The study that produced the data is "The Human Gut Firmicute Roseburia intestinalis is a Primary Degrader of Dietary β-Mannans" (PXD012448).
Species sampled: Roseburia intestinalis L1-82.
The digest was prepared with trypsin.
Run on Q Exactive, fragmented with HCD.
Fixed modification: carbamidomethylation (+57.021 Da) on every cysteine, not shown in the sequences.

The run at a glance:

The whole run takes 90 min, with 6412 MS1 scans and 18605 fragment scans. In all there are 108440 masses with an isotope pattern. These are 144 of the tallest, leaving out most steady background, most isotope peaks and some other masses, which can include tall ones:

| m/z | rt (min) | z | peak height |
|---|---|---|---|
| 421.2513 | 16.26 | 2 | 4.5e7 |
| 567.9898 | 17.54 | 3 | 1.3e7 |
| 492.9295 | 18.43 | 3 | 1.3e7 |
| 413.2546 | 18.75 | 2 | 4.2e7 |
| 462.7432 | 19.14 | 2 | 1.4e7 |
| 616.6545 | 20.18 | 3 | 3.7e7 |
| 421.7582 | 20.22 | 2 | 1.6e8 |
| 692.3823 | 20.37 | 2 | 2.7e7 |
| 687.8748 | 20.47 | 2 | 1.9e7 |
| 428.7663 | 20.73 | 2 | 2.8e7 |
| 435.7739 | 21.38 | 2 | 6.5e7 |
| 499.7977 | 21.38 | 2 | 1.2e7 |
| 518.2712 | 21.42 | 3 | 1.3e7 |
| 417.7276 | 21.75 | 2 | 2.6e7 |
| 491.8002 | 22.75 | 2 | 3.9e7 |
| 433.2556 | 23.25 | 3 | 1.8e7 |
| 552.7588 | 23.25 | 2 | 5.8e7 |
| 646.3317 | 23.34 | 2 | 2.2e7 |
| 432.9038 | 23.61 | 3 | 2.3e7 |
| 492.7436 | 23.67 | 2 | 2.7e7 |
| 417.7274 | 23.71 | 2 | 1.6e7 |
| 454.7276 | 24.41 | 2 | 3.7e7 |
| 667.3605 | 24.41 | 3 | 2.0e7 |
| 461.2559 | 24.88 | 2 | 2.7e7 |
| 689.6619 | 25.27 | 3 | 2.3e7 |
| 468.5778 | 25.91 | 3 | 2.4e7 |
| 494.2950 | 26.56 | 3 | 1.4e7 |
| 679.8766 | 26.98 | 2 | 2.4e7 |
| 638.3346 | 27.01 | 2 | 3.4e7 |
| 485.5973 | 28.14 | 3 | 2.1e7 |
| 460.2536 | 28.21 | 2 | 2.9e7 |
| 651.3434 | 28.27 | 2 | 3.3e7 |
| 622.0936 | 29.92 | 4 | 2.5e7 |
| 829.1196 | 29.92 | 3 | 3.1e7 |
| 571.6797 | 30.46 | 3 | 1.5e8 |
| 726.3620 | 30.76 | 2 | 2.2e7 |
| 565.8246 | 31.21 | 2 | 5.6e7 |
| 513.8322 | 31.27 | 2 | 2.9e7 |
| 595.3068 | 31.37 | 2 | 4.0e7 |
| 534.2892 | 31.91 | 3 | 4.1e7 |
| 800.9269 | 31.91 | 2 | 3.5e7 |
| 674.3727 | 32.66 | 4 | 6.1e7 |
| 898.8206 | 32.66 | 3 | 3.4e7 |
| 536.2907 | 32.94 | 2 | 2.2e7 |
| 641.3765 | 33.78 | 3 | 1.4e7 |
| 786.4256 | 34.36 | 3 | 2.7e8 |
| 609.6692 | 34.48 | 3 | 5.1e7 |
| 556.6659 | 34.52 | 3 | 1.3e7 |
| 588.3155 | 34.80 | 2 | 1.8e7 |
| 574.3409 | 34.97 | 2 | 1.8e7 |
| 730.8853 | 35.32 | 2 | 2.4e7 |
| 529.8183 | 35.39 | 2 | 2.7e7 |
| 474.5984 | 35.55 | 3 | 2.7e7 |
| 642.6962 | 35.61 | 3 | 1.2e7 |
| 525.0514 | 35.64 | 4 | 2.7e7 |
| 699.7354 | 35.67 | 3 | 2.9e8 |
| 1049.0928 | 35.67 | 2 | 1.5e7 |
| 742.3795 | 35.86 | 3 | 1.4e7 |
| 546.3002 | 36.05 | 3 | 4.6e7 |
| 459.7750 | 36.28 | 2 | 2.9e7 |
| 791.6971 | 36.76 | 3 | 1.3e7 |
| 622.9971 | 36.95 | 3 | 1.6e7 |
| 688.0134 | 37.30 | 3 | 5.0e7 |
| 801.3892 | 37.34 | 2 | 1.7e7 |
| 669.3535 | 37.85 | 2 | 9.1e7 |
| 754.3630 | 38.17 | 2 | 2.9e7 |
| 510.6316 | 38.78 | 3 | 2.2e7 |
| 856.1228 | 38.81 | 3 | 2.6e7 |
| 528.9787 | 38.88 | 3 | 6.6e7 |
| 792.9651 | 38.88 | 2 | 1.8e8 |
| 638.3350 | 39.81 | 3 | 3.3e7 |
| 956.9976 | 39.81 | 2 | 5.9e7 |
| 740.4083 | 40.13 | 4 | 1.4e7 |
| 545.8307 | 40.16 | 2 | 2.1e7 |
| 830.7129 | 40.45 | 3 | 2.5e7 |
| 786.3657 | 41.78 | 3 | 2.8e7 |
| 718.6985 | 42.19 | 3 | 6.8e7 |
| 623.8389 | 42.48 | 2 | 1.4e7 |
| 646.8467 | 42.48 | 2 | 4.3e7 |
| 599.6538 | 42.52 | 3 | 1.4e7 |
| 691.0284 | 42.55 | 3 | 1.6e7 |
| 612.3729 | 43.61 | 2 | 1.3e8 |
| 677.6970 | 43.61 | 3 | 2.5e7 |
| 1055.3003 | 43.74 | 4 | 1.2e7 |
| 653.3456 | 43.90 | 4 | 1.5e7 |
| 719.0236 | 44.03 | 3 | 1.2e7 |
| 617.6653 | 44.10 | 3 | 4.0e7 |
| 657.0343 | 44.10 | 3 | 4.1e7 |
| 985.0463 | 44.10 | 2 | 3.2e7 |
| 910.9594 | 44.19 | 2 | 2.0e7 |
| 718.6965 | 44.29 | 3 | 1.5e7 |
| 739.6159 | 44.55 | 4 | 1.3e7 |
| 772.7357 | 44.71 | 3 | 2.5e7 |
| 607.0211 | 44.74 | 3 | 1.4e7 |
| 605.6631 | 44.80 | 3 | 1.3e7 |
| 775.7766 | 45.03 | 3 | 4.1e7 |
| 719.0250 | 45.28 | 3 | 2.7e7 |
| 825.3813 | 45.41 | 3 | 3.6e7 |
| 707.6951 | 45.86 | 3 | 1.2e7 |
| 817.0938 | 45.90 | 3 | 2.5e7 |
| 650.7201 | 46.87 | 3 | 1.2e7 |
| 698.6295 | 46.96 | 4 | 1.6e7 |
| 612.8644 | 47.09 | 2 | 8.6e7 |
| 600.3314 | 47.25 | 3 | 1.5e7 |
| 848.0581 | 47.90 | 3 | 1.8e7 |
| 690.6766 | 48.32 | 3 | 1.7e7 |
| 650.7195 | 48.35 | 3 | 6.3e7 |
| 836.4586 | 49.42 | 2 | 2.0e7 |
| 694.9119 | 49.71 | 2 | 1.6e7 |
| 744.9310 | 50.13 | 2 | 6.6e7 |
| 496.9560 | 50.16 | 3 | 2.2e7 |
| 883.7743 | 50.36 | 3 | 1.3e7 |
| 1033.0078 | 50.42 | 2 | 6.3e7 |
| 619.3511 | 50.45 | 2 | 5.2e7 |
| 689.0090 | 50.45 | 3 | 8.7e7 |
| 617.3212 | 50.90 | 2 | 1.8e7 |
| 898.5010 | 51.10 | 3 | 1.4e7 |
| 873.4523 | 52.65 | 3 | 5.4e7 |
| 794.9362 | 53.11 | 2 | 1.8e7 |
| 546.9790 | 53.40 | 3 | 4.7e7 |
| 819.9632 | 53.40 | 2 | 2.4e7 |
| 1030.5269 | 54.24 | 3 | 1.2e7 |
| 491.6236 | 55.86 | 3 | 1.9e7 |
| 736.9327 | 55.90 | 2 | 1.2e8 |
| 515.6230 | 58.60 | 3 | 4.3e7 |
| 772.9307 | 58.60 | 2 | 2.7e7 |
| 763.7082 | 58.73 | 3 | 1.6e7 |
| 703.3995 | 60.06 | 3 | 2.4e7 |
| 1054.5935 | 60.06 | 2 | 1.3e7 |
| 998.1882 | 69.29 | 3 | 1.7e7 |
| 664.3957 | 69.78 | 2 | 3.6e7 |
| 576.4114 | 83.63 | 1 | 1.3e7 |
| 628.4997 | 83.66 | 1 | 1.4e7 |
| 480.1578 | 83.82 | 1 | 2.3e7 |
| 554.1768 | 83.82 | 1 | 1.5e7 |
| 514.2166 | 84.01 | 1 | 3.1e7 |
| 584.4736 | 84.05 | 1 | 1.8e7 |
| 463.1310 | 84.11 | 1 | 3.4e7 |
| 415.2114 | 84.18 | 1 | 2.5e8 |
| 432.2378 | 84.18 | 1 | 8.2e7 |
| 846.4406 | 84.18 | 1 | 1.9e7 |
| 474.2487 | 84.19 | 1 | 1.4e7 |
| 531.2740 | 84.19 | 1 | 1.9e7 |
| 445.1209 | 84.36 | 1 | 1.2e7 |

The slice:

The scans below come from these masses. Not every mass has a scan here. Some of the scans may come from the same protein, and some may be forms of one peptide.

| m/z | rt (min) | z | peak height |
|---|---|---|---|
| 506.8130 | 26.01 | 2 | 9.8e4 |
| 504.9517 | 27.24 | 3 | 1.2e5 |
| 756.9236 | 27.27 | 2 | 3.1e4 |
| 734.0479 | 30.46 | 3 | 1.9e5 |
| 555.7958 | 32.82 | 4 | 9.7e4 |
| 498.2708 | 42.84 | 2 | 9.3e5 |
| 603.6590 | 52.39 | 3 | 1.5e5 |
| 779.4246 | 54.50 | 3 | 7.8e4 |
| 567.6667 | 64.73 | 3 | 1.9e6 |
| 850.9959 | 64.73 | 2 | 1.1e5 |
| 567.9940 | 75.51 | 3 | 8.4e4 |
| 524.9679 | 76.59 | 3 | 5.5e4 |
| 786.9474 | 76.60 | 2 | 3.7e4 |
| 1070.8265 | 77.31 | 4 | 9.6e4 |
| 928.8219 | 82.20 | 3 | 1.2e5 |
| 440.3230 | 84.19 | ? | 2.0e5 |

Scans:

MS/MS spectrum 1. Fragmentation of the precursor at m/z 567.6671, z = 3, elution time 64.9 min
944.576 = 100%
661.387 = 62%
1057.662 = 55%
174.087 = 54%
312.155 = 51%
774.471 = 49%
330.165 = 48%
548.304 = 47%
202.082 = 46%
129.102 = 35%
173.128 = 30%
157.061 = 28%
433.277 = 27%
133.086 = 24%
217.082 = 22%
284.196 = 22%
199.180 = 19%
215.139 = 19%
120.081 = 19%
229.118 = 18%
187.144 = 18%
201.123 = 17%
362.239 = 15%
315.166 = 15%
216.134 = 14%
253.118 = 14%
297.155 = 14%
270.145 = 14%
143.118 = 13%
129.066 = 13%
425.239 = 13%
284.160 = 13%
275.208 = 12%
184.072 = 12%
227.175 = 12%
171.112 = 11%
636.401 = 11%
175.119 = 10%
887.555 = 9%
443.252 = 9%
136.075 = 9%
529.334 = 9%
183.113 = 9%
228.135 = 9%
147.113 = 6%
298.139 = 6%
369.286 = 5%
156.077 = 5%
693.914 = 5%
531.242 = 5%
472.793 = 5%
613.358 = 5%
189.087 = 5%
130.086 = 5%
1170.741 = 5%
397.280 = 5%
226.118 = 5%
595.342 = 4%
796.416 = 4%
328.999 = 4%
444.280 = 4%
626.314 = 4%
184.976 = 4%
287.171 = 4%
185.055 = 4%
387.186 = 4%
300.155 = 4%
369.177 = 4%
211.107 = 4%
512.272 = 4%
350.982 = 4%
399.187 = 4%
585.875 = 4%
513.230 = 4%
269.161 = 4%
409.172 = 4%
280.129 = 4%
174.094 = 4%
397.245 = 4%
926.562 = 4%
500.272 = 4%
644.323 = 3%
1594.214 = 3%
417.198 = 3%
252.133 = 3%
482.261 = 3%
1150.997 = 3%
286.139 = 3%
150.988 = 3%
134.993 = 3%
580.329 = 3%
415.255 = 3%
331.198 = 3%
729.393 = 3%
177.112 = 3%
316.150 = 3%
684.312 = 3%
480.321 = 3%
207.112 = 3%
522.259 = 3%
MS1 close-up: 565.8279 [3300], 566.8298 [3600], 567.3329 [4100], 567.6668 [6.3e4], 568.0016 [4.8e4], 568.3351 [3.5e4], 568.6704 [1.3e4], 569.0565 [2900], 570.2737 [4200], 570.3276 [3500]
Rank 1: NSIDTIIGLILDASKK
Certainty: very high
Assigned peaks:
129.102 → y1-H2O
130.086 → y1-NH3
143.118 → internal IG-CO
147.113 → y1
171.112 → internal IG
173.128 → internal SI-CO
174.087 → a2
183.113 → internal SI-H2O
184.072 → b2-H2O
185.055 → b2-NH3
187.144 → internal TI-CO
189.087 → internal DT-CO
199.180 → internal II-CO
201.123 → internal SI
202.082 → b2
215.139 → internal TI
216.134 → internal SK
217.082 → internal DT
227.175 → internal II
229.118 → internal ID
275.208 → y2
284.196 → internal IIG
287.171 → a3
297.155 → b3-H2O
298.139 → b3-NH3
300.155 → internal LDA
312.155 → internal IDT-H2O
315.166 → b3
316.150 → internal SID
330.165 → internal IDT
331.198 → y6++
362.239 → y3
387.186 → internal LDAS
397.280 → internal IIGL
417.198 → internal SIDT
433.277 → y4
443.252 → internal IDTI
444.280 → y8++
472.793 → y9++
513.230 → b5-H2O
529.334 → y10++
531.242 → b5
548.304 → y5
585.875 → y11++
626.314 → b6-H2O
636.401 → y12++
644.323 → b6
661.387 → y6
693.914 → y13++
774.471 → y7
796.416 → b8-H2O
887.555 → y8
926.562 → y9-H2O
944.576 → y9
1057.662 → y10
1170.741 → y11

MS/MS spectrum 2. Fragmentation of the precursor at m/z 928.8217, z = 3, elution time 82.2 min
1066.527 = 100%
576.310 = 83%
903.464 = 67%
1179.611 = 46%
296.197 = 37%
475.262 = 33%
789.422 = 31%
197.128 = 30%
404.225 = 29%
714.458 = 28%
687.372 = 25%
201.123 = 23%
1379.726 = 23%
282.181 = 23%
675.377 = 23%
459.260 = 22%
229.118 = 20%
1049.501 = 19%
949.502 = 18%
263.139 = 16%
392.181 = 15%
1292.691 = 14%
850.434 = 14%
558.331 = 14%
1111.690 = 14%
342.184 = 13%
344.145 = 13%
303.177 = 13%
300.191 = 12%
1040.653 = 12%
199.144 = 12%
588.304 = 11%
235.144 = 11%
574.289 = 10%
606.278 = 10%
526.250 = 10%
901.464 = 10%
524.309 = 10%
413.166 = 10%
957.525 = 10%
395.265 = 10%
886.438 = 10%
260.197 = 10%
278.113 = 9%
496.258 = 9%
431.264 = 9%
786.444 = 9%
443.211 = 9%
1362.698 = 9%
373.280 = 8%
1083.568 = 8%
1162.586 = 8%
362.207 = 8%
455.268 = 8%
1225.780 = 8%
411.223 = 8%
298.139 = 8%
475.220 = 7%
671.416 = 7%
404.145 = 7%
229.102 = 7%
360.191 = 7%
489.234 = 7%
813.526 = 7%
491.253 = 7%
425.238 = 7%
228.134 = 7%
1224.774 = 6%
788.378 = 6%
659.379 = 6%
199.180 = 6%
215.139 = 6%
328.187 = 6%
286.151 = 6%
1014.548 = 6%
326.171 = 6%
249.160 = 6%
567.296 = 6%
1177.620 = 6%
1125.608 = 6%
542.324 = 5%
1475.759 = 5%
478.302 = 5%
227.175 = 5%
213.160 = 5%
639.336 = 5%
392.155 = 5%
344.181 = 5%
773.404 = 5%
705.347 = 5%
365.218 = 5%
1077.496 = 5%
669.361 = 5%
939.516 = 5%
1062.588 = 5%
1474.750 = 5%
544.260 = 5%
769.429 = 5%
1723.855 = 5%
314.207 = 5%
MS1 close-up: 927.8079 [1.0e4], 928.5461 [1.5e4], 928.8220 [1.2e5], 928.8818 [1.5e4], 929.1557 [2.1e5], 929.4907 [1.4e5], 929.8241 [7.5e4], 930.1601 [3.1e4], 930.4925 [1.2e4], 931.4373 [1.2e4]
Rank 1: LDYPVVYVLDDISLLYNNVTATQR
Certainty: very high
Assigned peaks:
197.128 → internal PV
199.144 → internal VV
199.180 → internal LL-CO
201.123 → a2
213.160 → internal VL
227.175 → internal LL
229.118 → b2
235.144 → internal VY-CO
263.139 → internal VY
278.113 → internal YN
286.151 → y2-NH3
296.197 → internal PVV
303.177 → y2
314.207 → internal ISL
328.187 → internal VLD
344.145 → internal LDD
360.191 → internal YPV
362.207 → internal VVY
392.155 → internal YNN
392.181 → b3
404.225 → y3
443.211 → internal VLDD
459.260 → internal YPVV
475.220 → internal DYPV
475.262 → y4
489.234 → b4
491.253 → internal YVLD
558.331 → internal PVVYV
576.310 → y5
588.304 → b5
659.379 → a6
669.361 → b6-H2O
671.416 → internal PVVYVL
675.377 → y6
687.372 → b6
789.422 → y7
850.434 → b7
886.438 → y8-NH3
903.464 → y8
949.502 → b8
1049.501 → y9-NH3
1062.588 → b9
1066.527 → y9
1162.586 → y10-NH3
1177.620 → b10
1179.611 → y10
1292.691 → y11
1362.698 → y12-NH3
1379.726 → y12
1474.750 → b13-H2O
1475.759 → b13-H2O iso1

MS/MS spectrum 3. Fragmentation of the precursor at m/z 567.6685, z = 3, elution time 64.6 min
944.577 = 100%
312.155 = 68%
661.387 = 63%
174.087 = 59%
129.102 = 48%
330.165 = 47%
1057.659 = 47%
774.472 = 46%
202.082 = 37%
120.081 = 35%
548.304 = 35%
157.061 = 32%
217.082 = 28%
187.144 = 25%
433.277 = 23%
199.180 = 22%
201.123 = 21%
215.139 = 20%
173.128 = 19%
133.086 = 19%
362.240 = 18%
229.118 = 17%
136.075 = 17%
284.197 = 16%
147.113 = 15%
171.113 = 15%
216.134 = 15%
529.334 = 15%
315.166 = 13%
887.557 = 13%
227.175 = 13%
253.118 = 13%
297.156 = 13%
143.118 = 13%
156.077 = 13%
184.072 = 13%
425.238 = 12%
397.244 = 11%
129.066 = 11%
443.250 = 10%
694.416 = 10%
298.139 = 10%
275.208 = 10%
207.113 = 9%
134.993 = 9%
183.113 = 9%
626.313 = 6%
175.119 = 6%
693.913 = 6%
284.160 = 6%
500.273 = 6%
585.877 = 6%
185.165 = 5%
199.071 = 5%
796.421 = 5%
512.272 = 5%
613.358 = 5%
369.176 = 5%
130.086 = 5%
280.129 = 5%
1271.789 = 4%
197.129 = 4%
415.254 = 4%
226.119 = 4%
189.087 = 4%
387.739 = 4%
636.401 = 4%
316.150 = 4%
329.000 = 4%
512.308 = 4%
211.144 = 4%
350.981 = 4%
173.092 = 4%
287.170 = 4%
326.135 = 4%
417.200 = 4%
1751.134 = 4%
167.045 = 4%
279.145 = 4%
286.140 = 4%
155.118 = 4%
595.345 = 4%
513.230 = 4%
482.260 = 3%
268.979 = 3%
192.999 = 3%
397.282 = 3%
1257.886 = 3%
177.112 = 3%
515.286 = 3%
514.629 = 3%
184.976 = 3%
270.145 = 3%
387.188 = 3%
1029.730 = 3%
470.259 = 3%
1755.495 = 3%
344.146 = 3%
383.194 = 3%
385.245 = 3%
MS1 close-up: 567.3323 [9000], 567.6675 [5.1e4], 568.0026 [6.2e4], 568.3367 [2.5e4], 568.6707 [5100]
The same precursor as scan 1 and at about the same time. Shared peaks include scan 1's y7, y8, y9, y10, y10++, y11++, y12++ and y13++.
Rank 1: NSIDTIIGLILDASKK
Certainty: very high
Assigned peaks:
129.102 → y1-H2O
130.086 → y1-NH3
143.118 → internal IG-CO
147.113 → y1
171.113 → internal IG
173.128 → internal SI-CO
174.087 → a2
183.113 → internal SI-H2O
184.072 → b2-H2O
187.144 → internal TI-CO
189.087 → internal DT-CO
197.129 → internal TI-H2O
199.071 → internal DT-H2O
199.180 → internal II-CO
201.123 → internal SI
202.082 → b2
215.139 → internal TI
216.134 → internal SK
217.082 → internal DT
227.175 → internal II
229.118 → internal ID
275.208 → y2
284.197 → internal IIG
287.170 → a3
297.156 → b3-H2O
298.139 → b3-NH3
312.155 → internal IDT-H2O
315.166 → b3
316.150 → internal SID
330.165 → internal IDT
362.240 → y3
385.245 → internal TIIG
387.188 → internal LDAS
387.739 → y7++
397.282 → internal IIGL
417.200 → internal SIDT
433.277 → y4
443.250 → internal IDTI
513.230 → b5-H2O
529.334 → y10++
548.304 → y5
585.877 → y11++
626.313 → b6-H2O
636.401 → y12++
661.387 → y6
693.913 → y13++
774.472 → y7
796.421 → b8-H2O
887.557 → y8
944.577 → y9
1057.659 → y10
1271.789 → y12

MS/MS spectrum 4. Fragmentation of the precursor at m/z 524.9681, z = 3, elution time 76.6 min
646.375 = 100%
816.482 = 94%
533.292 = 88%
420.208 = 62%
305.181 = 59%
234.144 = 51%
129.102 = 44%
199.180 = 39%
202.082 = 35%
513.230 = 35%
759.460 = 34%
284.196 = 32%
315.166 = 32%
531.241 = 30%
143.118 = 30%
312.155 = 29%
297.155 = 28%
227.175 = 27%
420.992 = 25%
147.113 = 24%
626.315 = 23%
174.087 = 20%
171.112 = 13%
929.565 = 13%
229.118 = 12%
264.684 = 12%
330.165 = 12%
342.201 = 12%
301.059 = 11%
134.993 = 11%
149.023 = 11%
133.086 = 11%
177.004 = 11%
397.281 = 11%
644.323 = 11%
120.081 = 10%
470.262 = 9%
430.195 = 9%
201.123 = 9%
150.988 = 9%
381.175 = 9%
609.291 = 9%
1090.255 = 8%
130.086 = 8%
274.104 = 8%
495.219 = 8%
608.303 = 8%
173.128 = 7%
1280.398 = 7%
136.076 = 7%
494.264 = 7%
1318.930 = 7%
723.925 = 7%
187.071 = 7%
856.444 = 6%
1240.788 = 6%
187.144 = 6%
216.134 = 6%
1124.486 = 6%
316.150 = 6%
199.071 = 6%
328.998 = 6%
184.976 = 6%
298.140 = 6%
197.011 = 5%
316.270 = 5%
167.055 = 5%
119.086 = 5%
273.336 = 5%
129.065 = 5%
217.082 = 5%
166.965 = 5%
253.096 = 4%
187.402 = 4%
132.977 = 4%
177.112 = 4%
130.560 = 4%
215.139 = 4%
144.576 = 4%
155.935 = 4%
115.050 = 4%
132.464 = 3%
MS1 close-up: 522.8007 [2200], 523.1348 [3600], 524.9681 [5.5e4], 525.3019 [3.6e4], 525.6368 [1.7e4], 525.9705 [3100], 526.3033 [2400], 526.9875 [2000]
Against scan 1, the neutral mass is about 128.10 Da lighter. Recurring here: that scan's b2, b3, b5, b6 and y1. Moved by the same mass: scan 1's y3 to 234.144 (y2 here), y4 to 305.181 (y3 here), y5 to 420.208 (y4 here), y6 to 533.292 (y5 here), y7 to 646.375 (y6 here).
Rank 1: NSIDTIIGLILDASK
Certainty: very high
Assigned peaks:
129.102 → y1-H2O
130.086 → y1-NH3
143.118 → internal IG-CO
147.113 → y1
171.112 → internal IG
173.128 → internal SI-CO
174.087 → a2
187.071 → internal DA
187.144 → internal TI-CO
199.071 → internal DT-H2O
199.180 → internal II-CO
201.123 → internal SI
202.082 → b2
215.139 → internal TI
216.134 → y2-H2O
217.082 → internal DT
227.175 → internal II
229.118 → internal ID
234.144 → y2
274.104 → internal DAS
284.196 → internal IIG
297.155 → b3-H2O
298.140 → b3-NH3
305.181 → y3
312.155 → internal IDT-H2O
315.166 → b3
316.150 → internal SID
330.165 → internal IDT
342.201 → internal ILD
397.281 → internal IIGL
420.208 → y4
430.195 → b4
513.230 → b5-H2O
531.241 → b5
533.292 → y5
626.315 → b6-H2O
644.323 → b6
646.375 → y6
759.460 → y7
816.482 → y8
929.565 → y9

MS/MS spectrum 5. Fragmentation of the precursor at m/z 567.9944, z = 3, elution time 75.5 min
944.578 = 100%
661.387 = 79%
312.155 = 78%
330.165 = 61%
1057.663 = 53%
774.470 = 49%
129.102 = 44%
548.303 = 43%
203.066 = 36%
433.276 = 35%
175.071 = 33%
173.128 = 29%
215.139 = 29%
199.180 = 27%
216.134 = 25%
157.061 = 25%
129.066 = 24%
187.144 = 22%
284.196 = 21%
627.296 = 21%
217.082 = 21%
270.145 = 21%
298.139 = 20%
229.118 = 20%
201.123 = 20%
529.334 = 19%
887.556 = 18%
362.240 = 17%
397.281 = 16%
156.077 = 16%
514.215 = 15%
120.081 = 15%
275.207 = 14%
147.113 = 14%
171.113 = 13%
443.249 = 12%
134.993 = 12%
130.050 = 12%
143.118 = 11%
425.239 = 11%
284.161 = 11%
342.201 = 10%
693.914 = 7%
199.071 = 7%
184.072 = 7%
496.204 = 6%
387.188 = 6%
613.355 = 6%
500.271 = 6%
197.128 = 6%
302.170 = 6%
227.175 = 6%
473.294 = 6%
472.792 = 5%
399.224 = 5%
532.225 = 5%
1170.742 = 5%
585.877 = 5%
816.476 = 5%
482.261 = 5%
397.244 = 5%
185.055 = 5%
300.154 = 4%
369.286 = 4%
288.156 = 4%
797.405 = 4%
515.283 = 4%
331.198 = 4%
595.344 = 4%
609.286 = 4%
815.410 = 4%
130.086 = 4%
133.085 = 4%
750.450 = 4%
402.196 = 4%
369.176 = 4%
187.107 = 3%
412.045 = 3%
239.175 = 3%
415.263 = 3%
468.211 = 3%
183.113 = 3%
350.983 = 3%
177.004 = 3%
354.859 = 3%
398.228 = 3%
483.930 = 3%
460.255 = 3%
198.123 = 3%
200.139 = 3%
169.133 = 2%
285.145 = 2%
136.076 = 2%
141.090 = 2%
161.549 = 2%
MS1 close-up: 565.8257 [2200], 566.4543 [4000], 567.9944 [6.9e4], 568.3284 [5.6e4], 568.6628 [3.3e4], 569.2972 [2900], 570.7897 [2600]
Against scan 3, this peptide measures about 0.98 Da heavier. Recurring here: that scan's y6, y7, y8, y9, y10, y10++, y11++ and y13++. Shifted by that mass: scan 3's b2 to 203.066.
Rank 1: N(+0.98)SIDTIIGLILDASKK
Certainty: very high
Assigned peaks:
129.102 → y1-H2O
130.086 → y1-NH3
143.118 → internal IG-CO
147.113 → y1
171.113 → internal IG
173.128 → internal SI-CO
175.071 → a2
183.113 → internal SI-H2O
185.055 → b2-H2O
187.144 → internal TI-CO
197.128 → internal TI-H2O
198.123 → internal SK-H2O
199.071 → internal DT-H2O
199.180 → internal II-CO
201.123 → internal SI
203.066 → b2
215.139 → internal TI
216.134 → internal SK
217.082 → internal DT
227.175 → internal II
229.118 → internal ID
275.207 → y2
284.196 → internal IIG
288.156 → a3
298.139 → b3-H2O
300.154 → internal LDA
312.155 → internal IDT-H2O
330.165 → internal IDT
331.198 → y6++
342.201 → internal ILD
362.240 → y3
387.188 → internal LDAS
397.281 → internal IIGL
402.196 → internal DASK
415.263 → y4-H2O
433.276 → y4
443.249 → internal IDTI
472.792 → y9++
473.294 → y9++ iso1
514.215 → b5-H2O
529.334 → y10++
532.225 → b5
548.303 → y5
585.877 → y11++
627.296 → b6-H2O
661.387 → y6
693.914 → y13++
750.450 → y14++
774.470 → y7
797.405 → b8-H2O
815.410 → b8
887.556 → y8
944.578 → y9
1057.663 → y10
1170.742 → y11

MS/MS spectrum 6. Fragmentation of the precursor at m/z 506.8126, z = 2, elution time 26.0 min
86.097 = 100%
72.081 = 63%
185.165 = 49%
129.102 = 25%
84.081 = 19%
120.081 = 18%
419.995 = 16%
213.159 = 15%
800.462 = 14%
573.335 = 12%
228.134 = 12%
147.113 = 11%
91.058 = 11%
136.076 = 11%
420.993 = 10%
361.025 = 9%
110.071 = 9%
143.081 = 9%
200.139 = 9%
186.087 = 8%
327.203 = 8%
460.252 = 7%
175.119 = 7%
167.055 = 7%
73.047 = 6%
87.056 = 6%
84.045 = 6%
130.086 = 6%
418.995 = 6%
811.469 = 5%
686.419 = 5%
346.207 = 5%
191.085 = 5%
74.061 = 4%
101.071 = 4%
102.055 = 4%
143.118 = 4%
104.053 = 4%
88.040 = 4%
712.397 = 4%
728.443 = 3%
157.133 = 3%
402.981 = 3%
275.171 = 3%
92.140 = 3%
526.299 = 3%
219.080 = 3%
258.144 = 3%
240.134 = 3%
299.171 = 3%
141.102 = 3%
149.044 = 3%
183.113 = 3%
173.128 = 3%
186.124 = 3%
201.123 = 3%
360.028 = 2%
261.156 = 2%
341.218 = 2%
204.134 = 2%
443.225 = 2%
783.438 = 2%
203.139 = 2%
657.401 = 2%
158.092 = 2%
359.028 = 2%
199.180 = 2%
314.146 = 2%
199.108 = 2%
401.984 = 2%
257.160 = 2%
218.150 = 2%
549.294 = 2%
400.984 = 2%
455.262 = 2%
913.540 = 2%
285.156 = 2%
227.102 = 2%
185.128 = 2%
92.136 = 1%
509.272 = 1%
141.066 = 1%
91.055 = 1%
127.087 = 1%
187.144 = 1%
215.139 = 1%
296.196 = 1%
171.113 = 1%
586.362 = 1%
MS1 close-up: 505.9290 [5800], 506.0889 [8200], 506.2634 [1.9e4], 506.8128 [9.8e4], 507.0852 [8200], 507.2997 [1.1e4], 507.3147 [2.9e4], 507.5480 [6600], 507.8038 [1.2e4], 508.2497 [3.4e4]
Rank 1: VLNILNAQK
Certainty: very high
Assigned peaks:
72.081 → Imm-V
84.045 → Imm-Q-NH3
84.081 → Imm-K-NH3
86.097 → Imm-L/I
87.056 → Imm-N
101.071 → Imm-Q
129.102 → y1-H2O
130.086 → y1-NH3
147.113 → y1
158.092 → internal NA-CO
185.165 → a2
186.087 → internal NA
200.139 → internal LN-CO
213.159 → b2
228.134 → internal LN
257.160 → y2-H2O
258.144 → y2-NH3
275.171 → y2
299.171 → internal LNA
314.146 → internal NAQ
327.203 → b3
341.218 → internal LNI
346.207 → y3
443.225 → y4-NH3
455.262 → internal NILN
460.252 → y4
573.335 → y5
686.419 → y6
783.438 → y7-NH3
800.462 → y7
913.540 → y8

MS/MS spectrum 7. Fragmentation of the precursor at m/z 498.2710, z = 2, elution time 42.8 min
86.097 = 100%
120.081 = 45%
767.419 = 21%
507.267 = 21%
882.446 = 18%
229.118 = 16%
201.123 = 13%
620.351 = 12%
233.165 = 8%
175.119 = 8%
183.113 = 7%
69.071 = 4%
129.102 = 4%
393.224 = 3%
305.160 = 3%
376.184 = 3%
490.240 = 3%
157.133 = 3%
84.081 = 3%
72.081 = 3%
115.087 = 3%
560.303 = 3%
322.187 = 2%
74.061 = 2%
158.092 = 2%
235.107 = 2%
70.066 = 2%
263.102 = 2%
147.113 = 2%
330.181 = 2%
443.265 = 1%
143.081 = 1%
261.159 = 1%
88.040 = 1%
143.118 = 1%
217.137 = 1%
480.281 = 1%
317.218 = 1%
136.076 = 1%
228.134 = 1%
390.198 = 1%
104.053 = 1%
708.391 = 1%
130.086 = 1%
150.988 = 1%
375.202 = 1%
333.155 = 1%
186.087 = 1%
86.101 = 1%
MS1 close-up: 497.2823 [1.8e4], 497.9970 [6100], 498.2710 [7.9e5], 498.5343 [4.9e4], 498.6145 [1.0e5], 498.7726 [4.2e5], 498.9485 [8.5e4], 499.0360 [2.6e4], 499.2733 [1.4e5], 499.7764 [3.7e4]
Rank 1: IDFINAFR
Certainty: very high
Assigned peaks:
86.097 → Imm-L/I
88.040 → Imm-D
120.081 → Imm-F
158.092 → y1-NH3
175.119 → y1
186.087 → internal NA
201.123 → a2
228.134 → internal IN
229.118 → b2
233.165 → internal FI-CO
235.107 → internal DF-CO
261.159 → internal FI
263.102 → internal DF
305.160 → y2-NH3
322.187 → y2
333.155 → internal NAF
375.202 → internal FIN
376.184 → b3
393.224 → y3
490.240 → y4-NH3
507.267 → y4
620.351 → y5
767.419 → y6
882.446 → y7

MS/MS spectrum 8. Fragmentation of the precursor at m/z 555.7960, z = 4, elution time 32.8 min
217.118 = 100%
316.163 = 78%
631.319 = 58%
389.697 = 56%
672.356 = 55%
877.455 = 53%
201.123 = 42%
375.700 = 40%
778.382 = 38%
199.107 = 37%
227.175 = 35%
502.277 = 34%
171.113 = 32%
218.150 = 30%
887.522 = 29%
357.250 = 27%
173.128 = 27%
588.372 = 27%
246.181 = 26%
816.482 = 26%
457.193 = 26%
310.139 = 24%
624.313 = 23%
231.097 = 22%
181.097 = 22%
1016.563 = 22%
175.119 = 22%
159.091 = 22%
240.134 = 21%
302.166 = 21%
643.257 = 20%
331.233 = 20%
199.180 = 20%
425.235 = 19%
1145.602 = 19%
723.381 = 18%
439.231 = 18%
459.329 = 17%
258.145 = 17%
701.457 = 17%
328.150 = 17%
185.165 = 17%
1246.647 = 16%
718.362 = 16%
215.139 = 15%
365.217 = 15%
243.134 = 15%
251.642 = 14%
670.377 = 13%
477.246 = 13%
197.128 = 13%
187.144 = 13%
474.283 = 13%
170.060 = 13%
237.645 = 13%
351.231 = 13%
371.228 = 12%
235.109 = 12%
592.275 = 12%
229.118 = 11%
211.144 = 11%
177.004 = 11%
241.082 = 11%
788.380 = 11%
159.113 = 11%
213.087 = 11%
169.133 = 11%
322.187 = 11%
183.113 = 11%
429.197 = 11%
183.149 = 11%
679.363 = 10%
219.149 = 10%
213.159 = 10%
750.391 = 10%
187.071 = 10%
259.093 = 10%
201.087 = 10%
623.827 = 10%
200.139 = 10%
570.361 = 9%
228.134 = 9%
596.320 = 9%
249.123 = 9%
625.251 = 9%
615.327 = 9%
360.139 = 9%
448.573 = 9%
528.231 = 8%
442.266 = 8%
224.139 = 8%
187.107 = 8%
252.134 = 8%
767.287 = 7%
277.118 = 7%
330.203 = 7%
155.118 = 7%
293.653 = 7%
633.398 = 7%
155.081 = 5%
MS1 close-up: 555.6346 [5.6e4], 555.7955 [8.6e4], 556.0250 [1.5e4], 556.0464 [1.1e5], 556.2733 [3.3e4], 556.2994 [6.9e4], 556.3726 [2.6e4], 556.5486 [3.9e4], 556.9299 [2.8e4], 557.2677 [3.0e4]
Rank 1: none found

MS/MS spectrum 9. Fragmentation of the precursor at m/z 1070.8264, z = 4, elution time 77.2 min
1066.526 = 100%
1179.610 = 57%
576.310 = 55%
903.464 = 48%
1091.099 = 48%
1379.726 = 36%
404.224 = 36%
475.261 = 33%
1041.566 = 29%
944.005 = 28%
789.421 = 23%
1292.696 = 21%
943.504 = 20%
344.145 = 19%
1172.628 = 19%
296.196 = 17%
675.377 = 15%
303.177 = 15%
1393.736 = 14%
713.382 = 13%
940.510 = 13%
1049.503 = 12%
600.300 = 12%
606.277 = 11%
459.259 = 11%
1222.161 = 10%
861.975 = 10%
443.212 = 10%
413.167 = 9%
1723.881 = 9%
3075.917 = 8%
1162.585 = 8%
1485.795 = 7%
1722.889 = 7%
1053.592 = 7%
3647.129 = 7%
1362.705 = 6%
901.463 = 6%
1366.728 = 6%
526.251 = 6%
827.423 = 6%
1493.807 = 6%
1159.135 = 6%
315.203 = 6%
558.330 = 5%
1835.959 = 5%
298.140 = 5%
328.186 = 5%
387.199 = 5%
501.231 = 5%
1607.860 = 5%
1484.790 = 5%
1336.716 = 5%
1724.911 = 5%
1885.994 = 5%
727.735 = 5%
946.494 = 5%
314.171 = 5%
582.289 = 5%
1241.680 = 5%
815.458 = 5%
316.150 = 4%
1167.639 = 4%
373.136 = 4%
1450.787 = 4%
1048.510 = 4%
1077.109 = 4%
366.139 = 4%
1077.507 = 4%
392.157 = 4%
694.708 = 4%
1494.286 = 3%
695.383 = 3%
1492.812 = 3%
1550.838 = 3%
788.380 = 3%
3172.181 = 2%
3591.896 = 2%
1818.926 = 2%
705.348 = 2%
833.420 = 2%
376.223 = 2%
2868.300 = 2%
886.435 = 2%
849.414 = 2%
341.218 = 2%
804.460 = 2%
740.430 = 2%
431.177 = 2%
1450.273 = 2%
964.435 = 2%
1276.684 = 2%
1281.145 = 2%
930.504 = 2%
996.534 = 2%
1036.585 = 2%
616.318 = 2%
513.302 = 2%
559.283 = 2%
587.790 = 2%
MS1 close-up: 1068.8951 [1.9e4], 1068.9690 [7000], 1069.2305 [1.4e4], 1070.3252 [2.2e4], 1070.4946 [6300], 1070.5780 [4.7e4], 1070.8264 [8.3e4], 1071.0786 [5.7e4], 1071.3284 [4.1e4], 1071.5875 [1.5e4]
Rank 1: AEGDKVLNILNAQKLDYPVVYVLDDISLLYNNVTATQR isolated at M+2
Certainty: very high
Assigned peaks:
296.196 → internal PVV
298.140 → internal DIS-H2O
303.177 → y2
316.150 → internal DIS
328.186 → internal VLD
341.218 → internal LNI
344.145 → internal LDD
373.136 → b4
376.223 → internal YVL
387.199 → y3-NH3
392.157 → internal YNN
404.224 → y3
431.177 → internal DDIS
443.212 → internal VLDD
459.259 → internal YPVV
475.261 → y4
501.231 → b5
558.330 → internal PVVYV
559.283 → y5-NH3
576.310 → y5
582.289 → b6-H2O
600.300 → b6
675.377 → y6
694.708 → b19+++
713.382 → b7
727.735 → b20+++
789.421 → y7
804.460 → b15++
827.423 → b8
861.975 → b16++
886.435 → y8-NH3
903.464 → y8
940.510 → b9
943.504 → b17++
944.005 → b17++ iso1
1041.566 → b19++
1048.510 → y9-H2O
1049.503 → y9-NH3
1053.592 → b10
1066.526 → y9
1091.099 → b20++
1162.585 → y10-NH3
1167.639 → b11
1172.628 → b21++
1179.610 → y10
1222.161 → b22++
1292.696 → y11
1362.705 → y12-NH3
1366.728 → b13
1379.726 → y12
1393.736 → b25++
1450.273 → b26++
1450.787 → b26++ iso1
1484.790 → b27-H2O++
1492.812 → y13
1493.807 → y13 iso1
1818.926 → y16-NH3
1835.959 → y16
1885.994 → b17

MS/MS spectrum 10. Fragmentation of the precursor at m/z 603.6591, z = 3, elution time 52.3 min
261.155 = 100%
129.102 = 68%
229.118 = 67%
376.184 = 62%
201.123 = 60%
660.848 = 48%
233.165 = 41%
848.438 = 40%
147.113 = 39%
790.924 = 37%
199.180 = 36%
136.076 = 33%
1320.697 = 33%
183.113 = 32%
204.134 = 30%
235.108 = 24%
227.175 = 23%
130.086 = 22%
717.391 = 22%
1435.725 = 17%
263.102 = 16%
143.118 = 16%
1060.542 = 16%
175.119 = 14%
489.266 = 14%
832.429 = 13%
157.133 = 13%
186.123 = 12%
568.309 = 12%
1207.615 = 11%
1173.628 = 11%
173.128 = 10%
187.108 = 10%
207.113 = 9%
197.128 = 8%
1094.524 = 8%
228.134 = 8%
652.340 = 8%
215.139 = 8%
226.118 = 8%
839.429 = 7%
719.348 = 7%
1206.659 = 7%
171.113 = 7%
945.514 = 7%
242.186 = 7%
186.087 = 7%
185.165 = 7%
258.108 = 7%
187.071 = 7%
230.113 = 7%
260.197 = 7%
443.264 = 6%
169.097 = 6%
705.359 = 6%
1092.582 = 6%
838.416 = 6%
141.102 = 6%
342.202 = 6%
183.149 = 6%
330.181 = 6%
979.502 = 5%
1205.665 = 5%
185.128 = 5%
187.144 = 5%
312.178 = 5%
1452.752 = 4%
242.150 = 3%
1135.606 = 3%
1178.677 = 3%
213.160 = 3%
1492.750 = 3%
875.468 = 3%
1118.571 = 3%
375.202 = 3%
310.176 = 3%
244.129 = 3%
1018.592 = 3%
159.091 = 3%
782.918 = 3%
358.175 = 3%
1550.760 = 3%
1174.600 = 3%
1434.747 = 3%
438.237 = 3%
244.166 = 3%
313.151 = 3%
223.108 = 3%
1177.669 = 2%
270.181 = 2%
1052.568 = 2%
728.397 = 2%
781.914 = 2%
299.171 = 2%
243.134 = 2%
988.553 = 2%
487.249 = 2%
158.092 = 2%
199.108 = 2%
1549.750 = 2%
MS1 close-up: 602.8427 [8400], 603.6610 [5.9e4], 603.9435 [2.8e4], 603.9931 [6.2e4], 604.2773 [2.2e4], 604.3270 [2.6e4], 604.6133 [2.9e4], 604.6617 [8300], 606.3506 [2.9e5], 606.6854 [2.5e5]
Relative to scan 7, the neutral mass is about 813.43 Da heavier. The peaks in common include scan 7's b2 and b3. Shifted by that mass: scan 7's y1 to 988.553 (y9 here), y2 to 1135.606 (y10 here), y3 to 1206.659 (y11 here).
Rank 1: IDFINAFRTEIIDGGK
Certainty: very high
Assigned peaks:
129.102 → y1-H2O
130.086 → y1-NH3
147.113 → y1
158.092 → internal NA-CO
186.087 → internal NA
186.123 → y2-H2O
187.108 → y2-NH3
199.180 → internal II-CO
201.123 → a2
204.134 → y2
215.139 → internal EI-CO
227.175 → internal II
228.134 → internal IN
229.118 → b2
235.108 → internal DF-CO
243.134 → internal EI
244.129 → y3-NH3
261.155 → y3
263.102 → internal DF
299.171 → internal INA
342.202 → internal IID
358.175 → b3-H2O
375.202 → internal FIN
376.184 → b3
489.266 → b4
568.309 → y10++
652.340 → b11-NH3++
660.848 → b11++
717.391 → b12++
781.914 → y14-H2O++
790.924 → y14++
832.429 → y8
839.429 → y15-H2O++
848.438 → y15++
988.553 → y9
1060.542 → b9-H2O
1118.571 → y10-NH3
1135.606 → y10
1206.659 → y11
1207.615 → b10
1320.697 → b11

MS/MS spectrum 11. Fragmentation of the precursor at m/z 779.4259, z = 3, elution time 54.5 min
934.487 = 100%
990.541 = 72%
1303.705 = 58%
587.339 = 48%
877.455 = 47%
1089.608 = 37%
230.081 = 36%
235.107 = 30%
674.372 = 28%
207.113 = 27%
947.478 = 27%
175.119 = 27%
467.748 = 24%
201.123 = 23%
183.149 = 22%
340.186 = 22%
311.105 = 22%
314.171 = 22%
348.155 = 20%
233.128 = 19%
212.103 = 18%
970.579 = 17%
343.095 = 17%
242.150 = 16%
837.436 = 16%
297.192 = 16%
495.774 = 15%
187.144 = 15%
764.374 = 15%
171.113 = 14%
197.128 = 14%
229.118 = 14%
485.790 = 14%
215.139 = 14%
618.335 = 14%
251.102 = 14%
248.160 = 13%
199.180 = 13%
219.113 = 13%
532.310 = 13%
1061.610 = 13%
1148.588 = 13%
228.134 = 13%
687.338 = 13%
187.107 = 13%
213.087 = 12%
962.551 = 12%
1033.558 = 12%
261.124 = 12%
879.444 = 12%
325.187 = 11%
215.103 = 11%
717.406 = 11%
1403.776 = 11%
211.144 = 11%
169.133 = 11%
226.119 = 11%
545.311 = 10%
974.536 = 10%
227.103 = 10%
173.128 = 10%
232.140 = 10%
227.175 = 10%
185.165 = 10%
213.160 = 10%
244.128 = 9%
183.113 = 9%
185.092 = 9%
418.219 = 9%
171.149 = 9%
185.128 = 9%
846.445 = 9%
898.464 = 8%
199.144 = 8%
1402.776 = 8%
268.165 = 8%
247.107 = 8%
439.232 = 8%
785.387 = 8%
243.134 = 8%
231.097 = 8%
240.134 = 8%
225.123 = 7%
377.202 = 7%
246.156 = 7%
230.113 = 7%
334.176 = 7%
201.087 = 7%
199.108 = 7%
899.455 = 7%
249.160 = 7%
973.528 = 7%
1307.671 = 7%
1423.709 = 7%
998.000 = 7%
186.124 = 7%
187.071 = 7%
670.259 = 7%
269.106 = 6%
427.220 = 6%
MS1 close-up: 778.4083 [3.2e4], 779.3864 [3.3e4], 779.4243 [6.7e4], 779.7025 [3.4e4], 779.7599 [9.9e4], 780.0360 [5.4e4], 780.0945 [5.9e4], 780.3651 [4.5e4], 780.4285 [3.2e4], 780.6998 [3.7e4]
Rank 1: SFFRPELIVVDVPYSPLETK
Certainty: very high
Assigned peaks:
207.113 → a2
235.107 → b2
248.160 → y2
314.171 → internal VVD
340.186 → internal PEL
348.155 → internal PYS
377.202 → y3
427.220 → internal SPLE
439.232 → b7++
467.748 → y8++
495.774 → b8++
545.311 → b9++
587.339 → y5
674.372 → y6
687.338 → internal PYSPLE
764.374 → b6
837.436 → y7
877.455 → b7
934.487 → y8
962.551 → a8
990.541 → b8
1033.558 → y9
1061.610 → a9
1089.608 → b9
1148.588 → y10
1303.705 → b11
1402.776 → b12
1403.776 → b12 iso1

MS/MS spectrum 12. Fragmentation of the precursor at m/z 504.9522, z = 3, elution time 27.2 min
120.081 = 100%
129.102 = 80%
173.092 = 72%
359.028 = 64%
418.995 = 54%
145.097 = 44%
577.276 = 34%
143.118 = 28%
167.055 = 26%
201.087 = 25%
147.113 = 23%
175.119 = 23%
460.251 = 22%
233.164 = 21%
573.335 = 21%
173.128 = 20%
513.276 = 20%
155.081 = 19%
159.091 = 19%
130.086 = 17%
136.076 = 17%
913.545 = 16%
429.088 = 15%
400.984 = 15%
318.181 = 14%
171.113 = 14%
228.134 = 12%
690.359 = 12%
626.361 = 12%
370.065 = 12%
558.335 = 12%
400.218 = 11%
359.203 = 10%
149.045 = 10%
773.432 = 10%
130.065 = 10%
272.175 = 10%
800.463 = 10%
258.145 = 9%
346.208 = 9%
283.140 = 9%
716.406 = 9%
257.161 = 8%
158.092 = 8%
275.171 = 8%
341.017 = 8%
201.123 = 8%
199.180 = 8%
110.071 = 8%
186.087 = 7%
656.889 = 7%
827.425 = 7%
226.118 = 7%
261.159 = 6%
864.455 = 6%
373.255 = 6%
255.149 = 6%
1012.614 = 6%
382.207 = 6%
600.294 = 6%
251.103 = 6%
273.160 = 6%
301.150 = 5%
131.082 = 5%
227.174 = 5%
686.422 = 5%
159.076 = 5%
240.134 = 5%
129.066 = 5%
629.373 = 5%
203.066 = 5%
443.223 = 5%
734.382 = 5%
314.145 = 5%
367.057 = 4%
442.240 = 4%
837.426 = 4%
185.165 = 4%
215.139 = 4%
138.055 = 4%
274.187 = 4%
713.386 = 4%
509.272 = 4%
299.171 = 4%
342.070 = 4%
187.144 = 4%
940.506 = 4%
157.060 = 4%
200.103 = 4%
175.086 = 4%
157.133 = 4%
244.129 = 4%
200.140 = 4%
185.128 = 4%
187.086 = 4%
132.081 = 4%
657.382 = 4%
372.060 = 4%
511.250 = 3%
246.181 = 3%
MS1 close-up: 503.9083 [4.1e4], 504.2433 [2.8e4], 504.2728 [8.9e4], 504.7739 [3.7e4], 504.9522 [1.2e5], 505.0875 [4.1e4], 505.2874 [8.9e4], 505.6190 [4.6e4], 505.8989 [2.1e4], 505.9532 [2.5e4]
Relative to scan 6, this peptide measures about 500.22 Da heavier. Recurring here: that scan's y1, y2, y3, y4, y5, y6, y7 and y8. Shifted by that mass: that scan's b2 to 713.386 (b7 here), b3 to 827.425 (b8 here).
Rank 1: AEGDKVLNILNAQK
Certainty: very high
Assigned peaks:
129.102 → y1-H2O
130.086 → y1-NH3
147.113 → y1
173.092 → a2
201.087 → b2
257.161 → y2-H2O
258.145 → y2-NH3
275.171 → y2
299.171 → internal LNA
301.150 → internal GDK
314.145 → internal NAQ
346.208 → y3
400.218 → internal GDKV
442.240 → y4-H2O
443.223 → y4-NH3
460.251 → y4
573.335 → y5
600.294 → b6
656.889 → y12++
686.422 → y6
713.386 → b7
800.463 → y7
827.425 → b8
913.545 → y8
940.506 → b9
1012.614 → y9
Looks chimeric with: GLFIAM(+15.99)PSR, 2+, precursor 504.27. Ions: b2 171.113, y1 175.119, b3 318.181, y3 359.203, y5 577.276, y6 690.359, y7 837.426

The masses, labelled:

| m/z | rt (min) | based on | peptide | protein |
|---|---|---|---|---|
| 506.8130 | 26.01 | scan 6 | VLNILNAQK | lyc |
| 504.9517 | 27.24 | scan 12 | AEGDKVLNILNAQK | lyc |
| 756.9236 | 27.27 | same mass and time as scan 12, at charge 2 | AEGDKVLNILNAQK | lyc |
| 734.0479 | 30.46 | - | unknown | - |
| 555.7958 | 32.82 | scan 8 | unknown | - |
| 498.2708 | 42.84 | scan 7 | IDFINAFR | lyc |
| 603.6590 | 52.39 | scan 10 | IDFINAFRTEIIDGGK | lyc |
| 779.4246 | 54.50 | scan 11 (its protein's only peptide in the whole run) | SFFRPELIVVDVPYSPLETK | aroE (rests on one peptide) |
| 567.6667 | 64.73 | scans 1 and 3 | NSIDTIIGLILDASKK | murG |
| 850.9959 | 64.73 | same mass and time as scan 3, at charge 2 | NSIDTIIGLILDASKK | murG |
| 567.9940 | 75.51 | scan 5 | N(+0.98)SIDTIIGLILDASKK | murG |
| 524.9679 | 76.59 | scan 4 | NSIDTIIGLILDASK | murG |
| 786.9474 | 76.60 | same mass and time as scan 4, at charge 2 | NSIDTIIGLILDASK | murG |
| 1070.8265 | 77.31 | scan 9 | AEGDKVLNILNAQKLDYPVVYVLDDISLLYNNVTATQR isolated at M+2 | lyc |
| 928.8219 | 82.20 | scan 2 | LDYPVVYVLDDISLLYNNVTATQR | lyc |
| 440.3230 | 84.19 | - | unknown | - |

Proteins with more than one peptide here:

- Scans 1, 3, 4 and 5: 2 peptides of UDP-N-acetylglucosamine--N-acetylmuramyl-(pentapeptide) pyrophosphoryl-undecaprenol N-acetylglucosamine transferase (murG, C7G5S0). These scans cover residues 349-364 of its 364 residues.
- Scans 2, 6, 7, 9, 10 and 12: 6 peptides of Autolytic lysozyme (lyc, C7G8M6). These scans cover residues 1265-1318 of its 1396 residues.